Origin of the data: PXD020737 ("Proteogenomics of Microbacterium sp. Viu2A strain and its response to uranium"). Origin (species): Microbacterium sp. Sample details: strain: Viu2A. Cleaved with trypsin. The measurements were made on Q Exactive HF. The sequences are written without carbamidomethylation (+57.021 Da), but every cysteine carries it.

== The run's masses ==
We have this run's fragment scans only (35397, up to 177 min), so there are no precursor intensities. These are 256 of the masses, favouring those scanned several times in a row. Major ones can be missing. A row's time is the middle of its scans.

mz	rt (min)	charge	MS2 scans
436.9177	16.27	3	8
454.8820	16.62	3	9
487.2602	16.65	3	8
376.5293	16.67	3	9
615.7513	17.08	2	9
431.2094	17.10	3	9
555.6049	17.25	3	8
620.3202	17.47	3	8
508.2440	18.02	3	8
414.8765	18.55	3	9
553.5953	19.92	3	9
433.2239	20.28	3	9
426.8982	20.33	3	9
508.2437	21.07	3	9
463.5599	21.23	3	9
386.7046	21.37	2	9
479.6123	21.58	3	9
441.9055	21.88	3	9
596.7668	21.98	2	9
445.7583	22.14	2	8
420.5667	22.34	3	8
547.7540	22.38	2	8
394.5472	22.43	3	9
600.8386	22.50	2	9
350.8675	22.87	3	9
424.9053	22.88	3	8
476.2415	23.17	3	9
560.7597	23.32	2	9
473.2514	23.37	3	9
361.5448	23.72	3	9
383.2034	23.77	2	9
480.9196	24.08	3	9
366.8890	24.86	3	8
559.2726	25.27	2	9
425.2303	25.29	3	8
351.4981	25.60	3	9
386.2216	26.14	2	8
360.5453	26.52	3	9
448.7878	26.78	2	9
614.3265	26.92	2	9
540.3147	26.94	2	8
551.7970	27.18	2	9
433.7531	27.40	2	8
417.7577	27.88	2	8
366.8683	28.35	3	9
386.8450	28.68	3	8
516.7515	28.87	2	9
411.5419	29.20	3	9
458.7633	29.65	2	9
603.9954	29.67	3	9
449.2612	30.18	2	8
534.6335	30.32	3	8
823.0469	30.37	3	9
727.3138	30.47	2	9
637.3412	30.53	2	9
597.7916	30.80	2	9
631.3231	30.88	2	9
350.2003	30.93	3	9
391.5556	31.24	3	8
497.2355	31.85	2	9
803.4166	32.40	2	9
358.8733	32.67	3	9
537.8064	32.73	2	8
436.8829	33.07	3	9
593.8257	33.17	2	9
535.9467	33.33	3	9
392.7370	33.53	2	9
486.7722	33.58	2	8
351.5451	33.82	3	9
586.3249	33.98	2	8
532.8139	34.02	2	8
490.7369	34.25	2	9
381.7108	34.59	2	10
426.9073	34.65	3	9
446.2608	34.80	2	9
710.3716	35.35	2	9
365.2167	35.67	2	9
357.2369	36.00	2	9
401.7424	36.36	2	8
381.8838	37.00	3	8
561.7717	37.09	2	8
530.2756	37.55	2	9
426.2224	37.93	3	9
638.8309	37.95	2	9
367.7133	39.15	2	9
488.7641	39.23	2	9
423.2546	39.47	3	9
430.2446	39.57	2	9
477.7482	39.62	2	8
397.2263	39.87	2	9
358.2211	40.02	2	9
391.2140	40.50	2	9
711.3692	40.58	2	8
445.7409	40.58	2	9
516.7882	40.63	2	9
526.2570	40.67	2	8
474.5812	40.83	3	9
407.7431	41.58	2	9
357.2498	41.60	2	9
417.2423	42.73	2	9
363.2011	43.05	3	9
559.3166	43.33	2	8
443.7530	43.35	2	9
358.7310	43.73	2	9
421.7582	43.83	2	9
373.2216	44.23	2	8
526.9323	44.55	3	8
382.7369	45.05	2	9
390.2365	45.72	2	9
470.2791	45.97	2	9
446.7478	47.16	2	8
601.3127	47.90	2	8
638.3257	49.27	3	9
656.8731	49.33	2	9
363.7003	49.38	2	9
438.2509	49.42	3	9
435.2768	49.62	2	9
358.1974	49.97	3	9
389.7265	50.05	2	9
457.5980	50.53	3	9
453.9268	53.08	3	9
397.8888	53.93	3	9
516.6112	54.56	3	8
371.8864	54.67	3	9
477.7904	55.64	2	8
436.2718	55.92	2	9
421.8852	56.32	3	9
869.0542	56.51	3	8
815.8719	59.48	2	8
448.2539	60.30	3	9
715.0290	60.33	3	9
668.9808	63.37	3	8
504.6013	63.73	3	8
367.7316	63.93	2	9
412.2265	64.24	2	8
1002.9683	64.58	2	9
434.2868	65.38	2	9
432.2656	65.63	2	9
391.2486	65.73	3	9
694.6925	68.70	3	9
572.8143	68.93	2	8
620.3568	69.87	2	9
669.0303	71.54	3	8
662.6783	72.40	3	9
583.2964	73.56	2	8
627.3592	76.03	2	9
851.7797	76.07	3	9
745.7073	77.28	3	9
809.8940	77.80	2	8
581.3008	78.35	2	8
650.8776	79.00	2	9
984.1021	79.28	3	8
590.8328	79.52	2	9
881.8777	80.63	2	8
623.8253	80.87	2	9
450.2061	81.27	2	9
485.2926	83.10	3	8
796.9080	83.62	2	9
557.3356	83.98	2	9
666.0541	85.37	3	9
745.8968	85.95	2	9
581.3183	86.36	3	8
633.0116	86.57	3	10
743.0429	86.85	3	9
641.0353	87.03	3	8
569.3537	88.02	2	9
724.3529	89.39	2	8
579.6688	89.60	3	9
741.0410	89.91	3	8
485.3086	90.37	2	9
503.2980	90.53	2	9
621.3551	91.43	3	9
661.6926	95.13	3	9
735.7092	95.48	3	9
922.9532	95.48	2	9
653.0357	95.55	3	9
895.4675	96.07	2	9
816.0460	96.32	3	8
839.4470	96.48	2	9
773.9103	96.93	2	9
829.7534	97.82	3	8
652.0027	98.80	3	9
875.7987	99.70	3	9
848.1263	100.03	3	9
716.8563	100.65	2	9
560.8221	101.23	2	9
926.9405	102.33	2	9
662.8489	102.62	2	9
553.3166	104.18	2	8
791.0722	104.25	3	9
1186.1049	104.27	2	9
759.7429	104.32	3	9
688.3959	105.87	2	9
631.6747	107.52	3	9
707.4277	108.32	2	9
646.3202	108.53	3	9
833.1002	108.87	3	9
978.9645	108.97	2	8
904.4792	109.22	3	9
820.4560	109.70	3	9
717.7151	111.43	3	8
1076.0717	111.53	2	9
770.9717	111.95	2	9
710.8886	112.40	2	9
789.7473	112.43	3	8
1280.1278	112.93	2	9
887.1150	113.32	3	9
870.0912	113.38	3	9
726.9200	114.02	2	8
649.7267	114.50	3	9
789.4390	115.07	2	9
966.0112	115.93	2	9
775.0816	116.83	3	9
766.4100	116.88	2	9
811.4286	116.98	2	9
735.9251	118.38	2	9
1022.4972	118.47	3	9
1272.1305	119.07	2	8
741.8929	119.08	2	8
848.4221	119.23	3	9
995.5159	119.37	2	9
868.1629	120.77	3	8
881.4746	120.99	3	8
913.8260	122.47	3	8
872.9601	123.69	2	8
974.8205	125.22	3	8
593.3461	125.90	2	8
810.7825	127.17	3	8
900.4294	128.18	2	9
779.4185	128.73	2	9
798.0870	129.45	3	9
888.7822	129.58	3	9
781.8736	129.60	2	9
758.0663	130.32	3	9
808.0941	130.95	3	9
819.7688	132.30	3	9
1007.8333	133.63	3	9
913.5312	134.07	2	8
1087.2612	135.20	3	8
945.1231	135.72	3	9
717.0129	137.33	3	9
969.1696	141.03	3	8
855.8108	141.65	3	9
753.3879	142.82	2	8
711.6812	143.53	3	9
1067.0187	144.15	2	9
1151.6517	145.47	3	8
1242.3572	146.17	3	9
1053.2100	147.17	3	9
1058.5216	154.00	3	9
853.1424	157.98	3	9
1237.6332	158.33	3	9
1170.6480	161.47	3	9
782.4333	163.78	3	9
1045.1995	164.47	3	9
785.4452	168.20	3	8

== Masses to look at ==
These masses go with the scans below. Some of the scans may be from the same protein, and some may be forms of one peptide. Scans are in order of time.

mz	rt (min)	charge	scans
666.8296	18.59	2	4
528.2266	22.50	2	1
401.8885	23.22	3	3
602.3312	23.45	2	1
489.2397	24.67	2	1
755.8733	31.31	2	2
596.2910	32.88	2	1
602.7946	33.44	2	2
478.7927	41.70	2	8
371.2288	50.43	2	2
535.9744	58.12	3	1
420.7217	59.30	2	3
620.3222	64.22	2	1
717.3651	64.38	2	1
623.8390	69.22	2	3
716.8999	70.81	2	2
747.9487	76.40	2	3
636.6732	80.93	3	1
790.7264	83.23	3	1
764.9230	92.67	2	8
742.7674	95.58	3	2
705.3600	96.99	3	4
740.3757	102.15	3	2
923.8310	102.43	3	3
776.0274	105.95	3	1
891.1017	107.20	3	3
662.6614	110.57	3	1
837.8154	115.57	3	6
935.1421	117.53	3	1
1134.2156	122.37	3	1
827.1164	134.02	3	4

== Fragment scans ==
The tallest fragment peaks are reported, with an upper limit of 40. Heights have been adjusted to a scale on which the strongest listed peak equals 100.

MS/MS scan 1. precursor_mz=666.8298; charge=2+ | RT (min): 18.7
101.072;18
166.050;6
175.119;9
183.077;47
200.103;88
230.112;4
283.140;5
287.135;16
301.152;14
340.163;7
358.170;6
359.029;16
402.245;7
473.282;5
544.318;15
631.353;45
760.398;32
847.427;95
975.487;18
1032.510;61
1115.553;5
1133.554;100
ID: AQTGQSESAANLR
P(correct): 0.99
Fragment assignments: 101.072 = Q immonium, 175.119 = y1, 183.077 = b2-NH3, 200.103 = b2, 230.112 = int. QT, 283.140 = b3-H2O, 287.135 = int. QTG, 301.152 = b3, 340.163 = b4-H2O, 358.170 = b4, 402.245 = y3, 473.282 = y4, 544.318 = y5, 631.353 = y6, 760.398 = y7, 847.427 = y8, 975.487 = y9, 1032.510 = y10, 1115.553 = y11-H2O, 1133.554 = y11

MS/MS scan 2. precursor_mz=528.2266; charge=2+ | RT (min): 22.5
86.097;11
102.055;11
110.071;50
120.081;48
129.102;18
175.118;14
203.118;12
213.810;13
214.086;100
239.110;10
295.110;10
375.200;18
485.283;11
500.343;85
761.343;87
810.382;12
ID: FM[Oxidation]GAEEAER
P(correct): 0.90
Fragment assignments: 102.055 = E immonium, 120.081 = F immonium, 175.118 = y1, 295.110 = b2, 375.200 = y3, 761.343 = y7

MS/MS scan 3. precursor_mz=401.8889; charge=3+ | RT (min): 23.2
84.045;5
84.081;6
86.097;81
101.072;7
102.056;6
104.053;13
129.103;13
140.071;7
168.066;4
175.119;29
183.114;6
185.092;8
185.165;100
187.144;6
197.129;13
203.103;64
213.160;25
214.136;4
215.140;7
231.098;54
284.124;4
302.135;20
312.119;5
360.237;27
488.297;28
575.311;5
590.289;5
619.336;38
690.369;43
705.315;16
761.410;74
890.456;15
ID: VLTEAAMQGKR
P(correct): 0.99
Fragment assignments: 84.045 = E-H2O immonium, 84.081 = K-NH3 immonium, 86.097 = L/I immonium, 101.072 = Q immonium, 102.056 = E immonium, 104.053 = M immonium, 175.119 = y1, 185.165 = a2, 187.144 = int. LT-CO, 197.129 = int. LT-H2O, 203.103 = int. TE-CO, 213.160 = b2, 215.140 = int. LT, 231.098 = int. TE, 284.124 = int. TEA-H2O, 302.135 = int. TEA, 360.237 = y3, 488.297 = y4, 619.336 = y5, 690.369 = y6, 761.410 = y7, 890.456 = y8

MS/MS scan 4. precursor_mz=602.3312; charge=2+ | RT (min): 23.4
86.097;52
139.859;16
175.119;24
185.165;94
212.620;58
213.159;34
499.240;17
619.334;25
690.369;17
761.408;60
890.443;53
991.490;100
The same neutral mass as scan 3, at another charge and at about the same time. Recurring here: scan 3's b2, y1, y5, y6, y7 and y8.
ID: VLTEAAMQGKR
P(correct): 0.99
Fragment assignments: 86.097 = L/I immonium, 175.119 = y1, 185.165 = a2, 213.159 = b2, 619.334 = y5, 690.369 = y6, 761.408 = y7, 890.443 = y8, 991.490 = y9

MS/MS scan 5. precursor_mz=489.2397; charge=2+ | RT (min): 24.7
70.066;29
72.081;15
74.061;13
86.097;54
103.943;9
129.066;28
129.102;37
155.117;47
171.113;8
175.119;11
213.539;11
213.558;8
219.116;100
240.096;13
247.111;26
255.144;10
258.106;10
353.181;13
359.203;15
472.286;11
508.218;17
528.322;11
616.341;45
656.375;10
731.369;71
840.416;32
ID: M[Oxidation]VDGSLSPR
P(correct): 0.99
Fragment assignments: 70.066 = P immonium, 72.081 = V immonium, 86.097 = L/I immonium, 175.119 = y1, 219.116 = a2, 247.111 = b2, 255.144 = y2-NH3, 359.203 = y3, 472.286 = y4, 616.341 = y6, 731.369 = y7

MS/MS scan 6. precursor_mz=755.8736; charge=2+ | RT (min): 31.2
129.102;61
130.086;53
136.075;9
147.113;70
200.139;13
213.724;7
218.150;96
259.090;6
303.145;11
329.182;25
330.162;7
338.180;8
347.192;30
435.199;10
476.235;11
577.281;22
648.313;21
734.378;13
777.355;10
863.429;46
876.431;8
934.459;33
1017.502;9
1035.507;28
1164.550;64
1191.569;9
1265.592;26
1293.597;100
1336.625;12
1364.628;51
ID: YRDVTVEATEEAK
P(correct): 0.99
Fragment assignments: 129.102 = y1-H2O, 130.086 = y1-NH3, 136.075 = Y immonium, 147.113 = y1, 200.139 = y2-H2O, 218.150 = y2, 259.090 = int. EE, 303.145 = b2-NH3, 329.182 = y3-H2O, 330.162 = y3-NH3, 347.192 = y3, 435.199 = b3, 476.235 = y4, 577.281 = y5, 648.313 = y6, 734.378 = b6, 777.355 = y7, 863.429 = b7, 876.431 = y8, 934.459 = b8, 1017.502 = b9-H2O, 1035.507 = b9, 1164.550 = b10, 1191.569 = y11, 1265.592 = a11, 1293.597 = b11, 1364.628 = b12

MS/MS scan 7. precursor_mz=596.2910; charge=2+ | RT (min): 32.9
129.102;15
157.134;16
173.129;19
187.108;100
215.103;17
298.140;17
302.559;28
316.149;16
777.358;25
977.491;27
ID: DVTVEATEEAK
P(correct): 0.90
Fragment assignments: 129.102 = y1-H2O, 187.108 = a2, 215.103 = b2, 298.140 = b3-H2O, 316.149 = b3, 777.358 = y7, 977.491 = y9

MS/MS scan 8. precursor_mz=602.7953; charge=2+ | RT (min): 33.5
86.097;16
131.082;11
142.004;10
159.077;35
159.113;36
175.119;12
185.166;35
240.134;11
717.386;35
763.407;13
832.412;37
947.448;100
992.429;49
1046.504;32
ID: ASVDDTQALER
P(correct): 0.99
Fragment assignments: 86.097 = L/I immonium, 131.082 = a2, 159.077 = b2, 175.119 = y1, 240.134 = b3-H2O, 717.386 = y6, 832.412 = y7, 947.448 = y8, 1046.504 = y9

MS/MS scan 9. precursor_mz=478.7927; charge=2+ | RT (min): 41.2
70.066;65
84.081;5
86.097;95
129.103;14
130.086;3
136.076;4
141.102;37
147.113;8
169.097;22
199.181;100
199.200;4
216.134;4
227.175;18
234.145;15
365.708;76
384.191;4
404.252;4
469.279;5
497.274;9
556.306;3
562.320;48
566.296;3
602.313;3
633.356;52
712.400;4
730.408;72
ID: LIPAGTGLSK
P(correct): 0.99
Fragment assignments: 70.066 = P immonium, 84.081 = K-NH3 immonium, 86.097 = L/I immonium, 129.103 = y1-H2O, 130.086 = y1-NH3, 141.102 = int. PA-CO, 147.113 = y1, 169.097 = int. PA, 199.181 = a2, 216.134 = y2-H2O, 227.175 = b2, 234.145 = y2, 365.708 = y8++, 404.252 = y4, 497.274 = int. PAGTGL, 562.320 = y6, 633.356 = y7, 712.400 = y8-H2O, 730.408 = y8

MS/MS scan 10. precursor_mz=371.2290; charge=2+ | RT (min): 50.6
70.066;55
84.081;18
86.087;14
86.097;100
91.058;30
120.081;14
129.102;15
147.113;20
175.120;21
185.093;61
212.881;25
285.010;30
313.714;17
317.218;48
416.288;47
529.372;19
ID: DPLVGLK
P(correct): 0.99
Fragment assignments: 70.066 = P immonium, 84.081 = K-NH3 immonium, 86.097 = L/I immonium, 129.102 = y1-H2O, 147.113 = y1, 185.093 = a2, 313.714 = y6++, 317.218 = y3, 416.288 = y4, 529.372 = y5

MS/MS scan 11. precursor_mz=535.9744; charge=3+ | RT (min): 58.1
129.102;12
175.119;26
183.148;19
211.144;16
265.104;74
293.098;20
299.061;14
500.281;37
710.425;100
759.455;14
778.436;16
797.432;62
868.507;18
ID: TRPNAVTGVPIIPDR
P(correct): 0.90
Fragment assignments: 175.119 = y1, 183.148 = int. PI-CO, 211.144 = int. PI, 500.281 = y4, 710.425 = y6, 797.432 = b8

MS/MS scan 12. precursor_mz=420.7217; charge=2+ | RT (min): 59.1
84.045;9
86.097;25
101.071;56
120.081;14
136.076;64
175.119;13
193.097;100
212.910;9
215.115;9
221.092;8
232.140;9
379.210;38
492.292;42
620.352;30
ID: GYQLFGR
P(correct): 0.99
Fragment assignments: 84.045 = Q-NH3 immonium, 86.097 = L/I immonium, 101.071 = Q immonium, 120.081 = F immonium, 136.076 = Y immonium, 175.119 = y1, 193.097 = a2, 215.115 = y2-NH3, 221.092 = b2, 232.140 = y2, 379.210 = y3, 492.292 = y4, 620.352 = y5

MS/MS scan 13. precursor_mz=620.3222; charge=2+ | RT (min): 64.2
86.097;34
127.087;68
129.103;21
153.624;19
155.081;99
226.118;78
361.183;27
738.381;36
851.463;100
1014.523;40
ID: GPAYIEAVTYR
P(correct): 0.90
Fragment assignments: 86.097 = L/I immonium, 127.087 = a2, 155.081 = b2, 226.118 = b3, 361.183 = y6-NH3++, 738.381 = y6, 851.463 = y7, 1014.523 = y8

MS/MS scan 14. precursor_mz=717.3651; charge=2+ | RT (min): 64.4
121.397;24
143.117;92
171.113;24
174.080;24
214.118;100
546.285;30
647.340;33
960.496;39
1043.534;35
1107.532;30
ID: GGVIM[Oxidation]DVVTAEQAK
P(correct): 0.90
Fragment assignments: 214.118 = b3, 546.285 = y5, 647.340 = y6, 960.496 = y9, 1043.534 = y10-CH4SO, 1107.532 = y10

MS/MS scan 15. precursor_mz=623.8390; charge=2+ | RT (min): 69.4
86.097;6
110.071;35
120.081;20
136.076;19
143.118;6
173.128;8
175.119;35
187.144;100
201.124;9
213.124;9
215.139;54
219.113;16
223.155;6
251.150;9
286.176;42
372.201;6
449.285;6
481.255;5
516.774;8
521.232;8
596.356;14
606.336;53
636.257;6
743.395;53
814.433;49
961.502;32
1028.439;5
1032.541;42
ID: TLAFAHGFNIR
P(correct): 0.99
Fragment assignments: 86.097 = L/I immonium, 110.071 = H immonium, 120.081 = F immonium, 175.119 = y1, 187.144 = a2, 215.139 = b2, 219.113 = int. AF, 286.176 = b3, 372.201 = y6++, 481.255 = y8++, 516.774 = y9++, 606.336 = y5, 743.395 = y6, 814.433 = y7, 961.502 = y8, 1032.541 = y9

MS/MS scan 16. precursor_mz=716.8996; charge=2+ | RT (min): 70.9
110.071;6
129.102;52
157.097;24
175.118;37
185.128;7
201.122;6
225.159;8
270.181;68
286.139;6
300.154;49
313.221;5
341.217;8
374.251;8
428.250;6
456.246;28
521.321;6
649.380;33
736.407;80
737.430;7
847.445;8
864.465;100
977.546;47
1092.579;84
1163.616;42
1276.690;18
ID: GVLADIQSGAFAKR
P(correct): 0.99
Fragment assignments: 129.102 = a2, 157.097 = b2, 175.118 = y1, 185.128 = int. LA, 270.181 = b3, 300.154 = int. LAD, 313.221 = a4, 341.217 = b4, 374.251 = y3, 428.250 = a5, 456.246 = b5, 521.321 = y4, 649.380 = y6, 736.407 = y7, 847.445 = y8-NH3, 864.465 = y8, 977.546 = y9, 1092.579 = y10, 1163.616 = y11, 1276.690 = y12

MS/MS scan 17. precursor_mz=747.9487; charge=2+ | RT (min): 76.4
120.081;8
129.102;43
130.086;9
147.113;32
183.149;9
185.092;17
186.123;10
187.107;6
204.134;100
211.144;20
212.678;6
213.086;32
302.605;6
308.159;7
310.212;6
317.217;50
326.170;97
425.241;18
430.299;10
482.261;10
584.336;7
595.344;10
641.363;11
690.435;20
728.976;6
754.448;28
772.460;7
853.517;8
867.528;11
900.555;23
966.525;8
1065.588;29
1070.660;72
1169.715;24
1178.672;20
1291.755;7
Relative to scan 10, this peptide measures about 753.44 Da heavier. The peaks in common include scan 10's y1. Moved by the same mass, divided by the ion's charge: that scan's y3 to 1070.660 (y10 here), y4 to 1169.715 (y11 here), y6++ to 690.435 (y13++ here).
ID: DPLVGLKENVIIGK
P(correct): 0.99
Fragment assignments: 129.102 = y1-H2O, 130.086 = y1-NH3, 147.113 = y1, 183.149 = int. PL-CO, 185.092 = a2, 186.123 = y2-H2O, 187.107 = y2-NH3, 204.134 = y2, 211.144 = int. PL, 213.086 = b2, 308.159 = b3-H2O, 310.212 = int. PLV, 317.217 = y3, 326.170 = b3, 425.241 = b4, 430.299 = y4, 482.261 = b5, 595.344 = b6, 690.435 = y13++, 754.448 = y7-H2O, 772.460 = y7, 900.555 = y8, 966.525 = b9, 1065.588 = b10, 1070.660 = y10, 1169.715 = y11, 1178.672 = b11, 1291.755 = b12

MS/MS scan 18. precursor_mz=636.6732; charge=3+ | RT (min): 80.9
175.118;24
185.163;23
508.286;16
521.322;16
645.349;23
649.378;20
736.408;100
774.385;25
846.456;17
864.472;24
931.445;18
Against scan 16, the neutral mass is about 475.21 Da heavier. Shared peaks include that scan's y1, y4, y6, y7 and y8. Shifted by that mass: that scan's b5 to 931.445 (b9 here).
ID: ESMKGVLADIQSGAFAKR
P(correct): 0.90
Fragment assignments: 175.118 = y1, 521.322 = y4, 649.378 = y6, 736.408 = y7, 846.456 = y16++, 864.472 = y8, 931.445 = b9

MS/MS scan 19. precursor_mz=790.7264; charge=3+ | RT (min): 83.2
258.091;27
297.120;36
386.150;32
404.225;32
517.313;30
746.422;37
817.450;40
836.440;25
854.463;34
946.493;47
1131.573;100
ID: QGQLGLWAPCQGQEATQIGTAR
P(correct): 0.90
Fragment assignments: 258.091 = int. PC, 297.120 = b3-NH3, 386.150 = int. PCQ, 404.225 = y4, 517.313 = y5, 746.422 = y7, 817.450 = y8, 836.440 = b8-H2O, 854.463 = b8, 946.493 = y9, 1131.573 = y11

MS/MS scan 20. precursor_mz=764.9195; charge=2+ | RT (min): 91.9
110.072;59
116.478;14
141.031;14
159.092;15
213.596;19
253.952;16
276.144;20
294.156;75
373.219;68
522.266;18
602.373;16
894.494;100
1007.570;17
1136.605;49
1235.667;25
ID: GVHVEIPLQAYFR
P(correct): 0.90
Fragment assignments: 110.072 = H immonium, 276.144 = b3-H2O, 294.156 = b3, 522.266 = b5, 894.494 = y7, 1007.570 = y8, 1136.605 = y9, 1235.667 = y10

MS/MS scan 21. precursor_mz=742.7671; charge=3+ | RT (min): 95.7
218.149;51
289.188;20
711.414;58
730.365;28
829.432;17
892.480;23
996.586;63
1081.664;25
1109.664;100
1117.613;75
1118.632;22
ID: IRGEIAALTALPKDELFVAAK
P(correct): 0.90
Fragment assignments: 218.149 = y2, 289.188 = y3, 711.414 = b7, 892.480 = y8, 996.586 = b10, 1081.664 = a11, 1109.664 = b11, 1117.613 = y10

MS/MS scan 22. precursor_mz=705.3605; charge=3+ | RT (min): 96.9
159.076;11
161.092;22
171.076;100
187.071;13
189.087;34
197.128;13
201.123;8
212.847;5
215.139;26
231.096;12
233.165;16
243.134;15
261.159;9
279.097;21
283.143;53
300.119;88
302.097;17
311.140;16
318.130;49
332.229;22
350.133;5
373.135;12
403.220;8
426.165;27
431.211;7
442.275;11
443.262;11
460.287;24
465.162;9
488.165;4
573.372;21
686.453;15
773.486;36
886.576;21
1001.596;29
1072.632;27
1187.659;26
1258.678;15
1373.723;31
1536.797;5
ID: STEIFYDADADLSLIQGKK
P(correct): 0.99
Fragment assignments: 159.076 = int. DA-CO, 161.092 = a2, 171.076 = b2-H2O, 187.071 = int. DA, 189.087 = b2, 201.123 = int. LS, 215.139 = int. EI-CO, 231.096 = int. TE, 233.165 = int. IF-CO, 243.134 = int. EI, 261.159 = int. IF, 279.097 = int. YD, 283.143 = int. FY-CO, 300.119 = b3-H2O, 302.097 = int. DAD, 311.140 = int. FY, 318.130 = b3, 332.229 = y3, 350.133 = int. YDA, 373.135 = int. DADA, 403.220 = a4, 426.165 = int. FYD, 431.211 = b4, 442.275 = y4-H2O, 443.262 = y4-NH3, 460.287 = y4, 465.162 = int. YDAD, 573.372 = y5, 686.453 = y6, 773.486 = y7, 886.576 = y8, 1001.596 = y9, 1072.632 = y10, 1187.659 = y11, 1373.723 = y13, 1536.797 = y14

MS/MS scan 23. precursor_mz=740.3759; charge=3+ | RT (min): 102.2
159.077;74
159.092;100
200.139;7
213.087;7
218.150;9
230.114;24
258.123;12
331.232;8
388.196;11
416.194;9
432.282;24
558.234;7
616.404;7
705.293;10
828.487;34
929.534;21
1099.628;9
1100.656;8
ID: TGAWFGFSHEGITPDAITLAK
P(correct): 0.99
Fragment assignments: 159.077 = b2, 159.092 = W immonium, 200.139 = y2-H2O, 213.087 = int. PD, 218.150 = y2, 230.114 = b3, 258.123 = int. AW, 331.232 = y3, 388.196 = a4, 416.194 = b4, 432.282 = y4, 616.404 = y6, 828.487 = y8, 929.534 = y9, 1099.628 = y11

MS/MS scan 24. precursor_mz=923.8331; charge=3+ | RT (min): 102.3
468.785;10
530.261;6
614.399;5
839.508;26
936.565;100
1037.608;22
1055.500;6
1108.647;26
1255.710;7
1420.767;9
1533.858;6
ID: AVSTQAATLAHVSNYFATPPQLALAAR
P(correct): 0.60
Fragment assignments: 468.785 = y9++, 614.399 = y6, 839.508 = y8, 936.565 = y9, 1037.608 = y10, 1108.647 = y11, 1255.710 = y12

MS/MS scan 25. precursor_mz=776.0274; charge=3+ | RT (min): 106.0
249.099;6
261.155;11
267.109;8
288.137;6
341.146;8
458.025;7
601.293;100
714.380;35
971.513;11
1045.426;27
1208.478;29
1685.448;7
ID: EHPEFFEEYFGTVIPAGDNK
P(correct): 0.90
Fragment assignments: 249.099 = b2-H2O, 261.155 = y2, 267.109 = b2, 341.146 = int. PAGD, 601.293 = y6, 714.380 = y7, 971.513 = y10, 1045.426 = b8, 1208.478 = b9

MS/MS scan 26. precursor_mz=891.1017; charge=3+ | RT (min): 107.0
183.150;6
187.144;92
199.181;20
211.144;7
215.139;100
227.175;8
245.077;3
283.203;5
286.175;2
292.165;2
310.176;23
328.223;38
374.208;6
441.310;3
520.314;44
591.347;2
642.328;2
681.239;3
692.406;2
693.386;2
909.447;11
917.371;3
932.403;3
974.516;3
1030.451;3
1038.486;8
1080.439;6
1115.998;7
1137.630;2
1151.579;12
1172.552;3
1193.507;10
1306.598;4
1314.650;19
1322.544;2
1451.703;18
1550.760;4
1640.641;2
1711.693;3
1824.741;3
ID: TLIIADEDSYVHYIEGCTAPIYK
P(correct): 0.99
Fragment assignments: 183.150 = int. PI-CO, 187.144 = a2, 199.181 = int. LI-CO, 211.144 = int. PI, 215.139 = b2, 227.175 = int. LI, 245.077 = int. DE, 292.165 = y2-H2O, 310.176 = y2, 328.223 = b3, 374.208 = int. PIY, 441.310 = b4, 520.314 = y4, 591.347 = y5, 692.406 = y6, 909.447 = y8, 1038.486 = y9, 1115.998 = y19++, 1151.579 = y10, 1172.552 = y20++, 1314.650 = y11, 1451.703 = y12, 1550.760 = y13

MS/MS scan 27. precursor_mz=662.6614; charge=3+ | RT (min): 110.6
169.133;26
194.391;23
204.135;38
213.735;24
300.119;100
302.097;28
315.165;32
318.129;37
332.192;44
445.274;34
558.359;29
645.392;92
Against scan 22, the neutral mass is about 128.10 Da lighter. The peaks in common include that scan's b3. Moved by the same mass: scan 22's y3 to 204.135 (y2 here), y4 to 332.192 (y3 here), y5 to 445.274 (y4 here), y6 to 558.359 (y5 here), y7 to 645.392 (y6 here).
ID: STEIFYDADADLSLIQGK
P(correct): 0.90
Fragment assignments: 204.135 = y2, 300.119 = b3-H2O, 302.097 = int. DAD, 315.165 = y3-NH3, 318.129 = b3, 332.192 = y3, 445.274 = y4, 558.359 = y5, 645.392 = y6

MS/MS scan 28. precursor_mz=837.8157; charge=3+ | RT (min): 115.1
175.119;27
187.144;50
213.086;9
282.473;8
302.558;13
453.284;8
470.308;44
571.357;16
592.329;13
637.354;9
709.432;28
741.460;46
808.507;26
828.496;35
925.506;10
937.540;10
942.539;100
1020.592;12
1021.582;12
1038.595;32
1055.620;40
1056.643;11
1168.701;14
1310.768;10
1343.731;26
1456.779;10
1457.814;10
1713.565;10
ID: TGVRPVVVETYAALLNSGITPVVR
P(correct): 0.99
Fragment assignments: 175.119 = y1, 453.284 = y4-NH3, 470.308 = y4, 571.357 = y5, 592.329 = b11-H2O++, 709.432 = b7, 741.460 = y7, 808.507 = b8, 828.496 = y8, 925.506 = y9-NH3, 937.540 = b9, 942.539 = y9, 1020.592 = b10-H2O, 1021.582 = b20++, 1038.595 = b10, 1055.620 = y10, 1168.701 = y11, 1310.768 = y13, 1343.731 = b13

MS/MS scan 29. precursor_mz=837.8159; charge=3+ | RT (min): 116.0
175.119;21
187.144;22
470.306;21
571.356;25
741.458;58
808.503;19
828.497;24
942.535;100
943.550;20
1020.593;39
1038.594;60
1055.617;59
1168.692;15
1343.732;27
The same precursor as scan 28. Recurring here: scan 28's y1, y4, y5, y7, y8, y9, y10 and y11.
ID: TGVRPVVVETYAALLNSGITPVVR
P(correct): 0.90
Fragment assignments: 175.119 = y1, 470.306 = y4, 571.356 = y5, 741.458 = y7, 808.503 = b8, 828.497 = y8, 942.535 = y9, 1038.594 = b10, 1055.617 = y10, 1168.692 = y11, 1343.732 = b13

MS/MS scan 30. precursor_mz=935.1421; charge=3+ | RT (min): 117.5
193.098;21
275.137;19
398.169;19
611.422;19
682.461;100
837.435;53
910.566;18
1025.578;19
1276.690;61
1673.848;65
ID: GYYSGVAALFTPNADGGHDLDAPILIR
P(correct): 0.60
Fragment assignments: 193.098 = a2, 611.422 = y5, 682.461 = y6, 837.435 = y16++, 910.566 = y8, 1025.578 = y9, 1276.690 = y12, 1673.848 = y16

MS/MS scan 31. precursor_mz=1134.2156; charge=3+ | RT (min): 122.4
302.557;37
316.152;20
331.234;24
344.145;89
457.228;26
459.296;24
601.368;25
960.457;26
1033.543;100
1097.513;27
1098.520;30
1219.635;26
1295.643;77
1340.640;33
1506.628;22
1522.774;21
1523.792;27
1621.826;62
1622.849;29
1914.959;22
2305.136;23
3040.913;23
ID: [Acetyl]-SDVLIDRPELDGLGVYEFGWHDEDAAGAIAK
P(correct): 0.90
Fragment assignments: 316.152 = a3, 331.234 = y3, 344.145 = b3, 457.228 = b4, 459.296 = y5, 601.368 = y7, 960.457 = y10, 1097.513 = y11, 1098.520 = y11 isotope, 1295.643 = b11, 1340.640 = y13, 1522.774 = b14, 1621.826 = b15

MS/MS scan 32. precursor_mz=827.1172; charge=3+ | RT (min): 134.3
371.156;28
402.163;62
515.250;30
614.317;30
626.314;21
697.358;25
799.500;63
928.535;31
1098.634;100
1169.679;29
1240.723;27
ID: DASGALVPASDALAAAGIEPLTLVEK
P(correct): 0.90
Fragment assignments: 371.156 = int. PASD, 402.163 = b5, 515.250 = b6, 614.317 = b7, 799.500 = y7, 928.535 = y8, 1098.634 = y10, 1169.679 = y11, 1240.723 = y12

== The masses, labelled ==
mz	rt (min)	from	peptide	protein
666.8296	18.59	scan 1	AQTGQSESAANLR	hutH
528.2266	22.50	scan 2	FM[Oxidation]GAEEAER	Probable enoyl-CoA hydratase echA8 (A0A4Y4BAR3)
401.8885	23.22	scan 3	VLTEAAMQGKR	rpoC
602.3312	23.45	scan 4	VLTEAAMQGKR	rpoC
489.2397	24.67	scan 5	M[Oxidation]VDGSLSPR	a variant or close relative of lepA
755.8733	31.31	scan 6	YRDVTVEATEEAK	rpoC
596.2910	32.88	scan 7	DVTVEATEEAK	rpoC
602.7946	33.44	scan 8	ASVDDTQALER	Mechanosensitive ion channel (A0AAD4A017)
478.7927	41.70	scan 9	LIPAGTGLSK	rpoC
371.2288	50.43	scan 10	DPLVGLK	rpoC
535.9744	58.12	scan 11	TRPNAVTGVPIIPDR	Mechanosensitive ion channel (A0AAD4A017)
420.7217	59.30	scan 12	GYQLFGR	sufB
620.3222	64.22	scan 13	GPAYIEAVTYR	Pyruvate dehydrogenase E1 component alpha subunit (A0A4Y4B2K8)
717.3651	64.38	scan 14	GGVIM[Oxidation]DVVTAEQAK	pdxS
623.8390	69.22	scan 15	TLAFAHGFNIR	ilvC
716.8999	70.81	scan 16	GVLADIQSGAFAKR	ilvC
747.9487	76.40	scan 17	DPLVGLKENVIIGK	rpoC
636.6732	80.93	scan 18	ESMKGVLADIQSGAFAKR	ilvC
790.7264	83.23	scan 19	QGQLGLWAPCQGQEATQIGTAR	Pyruvate dehydrogenase E1 component alpha subunit (A0A4Y4B2K8)
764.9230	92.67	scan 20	GVHVEIPLQAYFR	sufB
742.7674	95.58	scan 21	IRGEIAALTALPKDELFVAAK	pdxS
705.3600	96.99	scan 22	STEIFYDADADLSLIQGKK	ilvC
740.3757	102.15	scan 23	TGAWFGFSHEGITPDAITLAK	Acetylornithine transaminase (A0AAD3X1Z7)
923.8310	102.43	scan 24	AVSTQAATLAHVSNYFATPPQLALAAR (uncertain)	Acetylornithine transaminase (A0AAD3X1Z7), if the peptide is right
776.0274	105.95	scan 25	EHPEFFEEYFGTVIPAGDNK	sufB
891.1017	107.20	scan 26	TLIIADEDSYVHYIEGCTAPIYK	sufB
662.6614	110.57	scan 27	STEIFYDADADLSLIQGK	ilvC
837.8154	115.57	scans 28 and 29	TGVRPVVVETYAALLNSGITPVVR	a variant or close relative of hutH
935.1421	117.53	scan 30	GYYSGVAALFTPNADGGHDLDAPILIR (uncertain)	anthranilate synthase (A0AAJ5SHN7), if the peptide is right
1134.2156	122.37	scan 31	[Acetyl]-SDVLIDRPELDGLGVYEFGWHDEDAAGAIAK	sufB
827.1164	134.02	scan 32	DASGALVPASDALAAAGIEPLTLVEK	hutH

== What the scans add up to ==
- Scans 1, 28, 29 and 32: 3 peptides of Histidine ammonia-lyase (hutH, A0AAD3ZXZ2, Microbacterium maritypicum) or of its close relatives.
- Scans 3, 4, 6, 7, 9, 10 and 17: 6 peptides of DNA-directed RNA polymerase subunit beta' (rpoC, A0A4Y4B5L0, Microbacterium maritypicum). These scans cover residues 1205-1252 of its 1291 residues.
- Scans 8 and 11: 2 peptides of Mechanosensitive ion channel (F6W70_07940, A0AAD4A017, Microbacterium maritypicum). These scans cover residues 70-80 and 327-341 of its 357 residues.
- Scans 12, 20, 25, 26 and 31: 5 peptides of Fe-S cluster assembly protein SufB (sufB, A0ACD4BAD8, Microbacterium maritypicum). These scans cover residues 2-32, 60-66, 159-178, 198-210 and 222-244 of its 472 residues.
- Scans 13 and 19: 2 peptides of Pyruvate dehydrogenase E1 component alpha subunit (MLI01_08530, A0A4Y4B2K8, Microbacterium maritypicum). These scans cover residues 69-90 and 256-266 of its 373 residues.
- Scans 14 and 21: 2 peptides of Pyridoxal 5'-phosphate synthase subunit PdxS (pdxS, A0AAD3X558, Microbacterium maritypicum). These scans cover residues 22-35 and 170-190 of its 297 residues.
- Scans 15, 16, 18, 22 and 27: 5 peptides of Ketol-acid reductoisomerase (ilvC, A0ACD4B1R5, Microbacterium maritypicum). These scans cover residues 2-20, 104-114 and 274-291 of its 342 residues.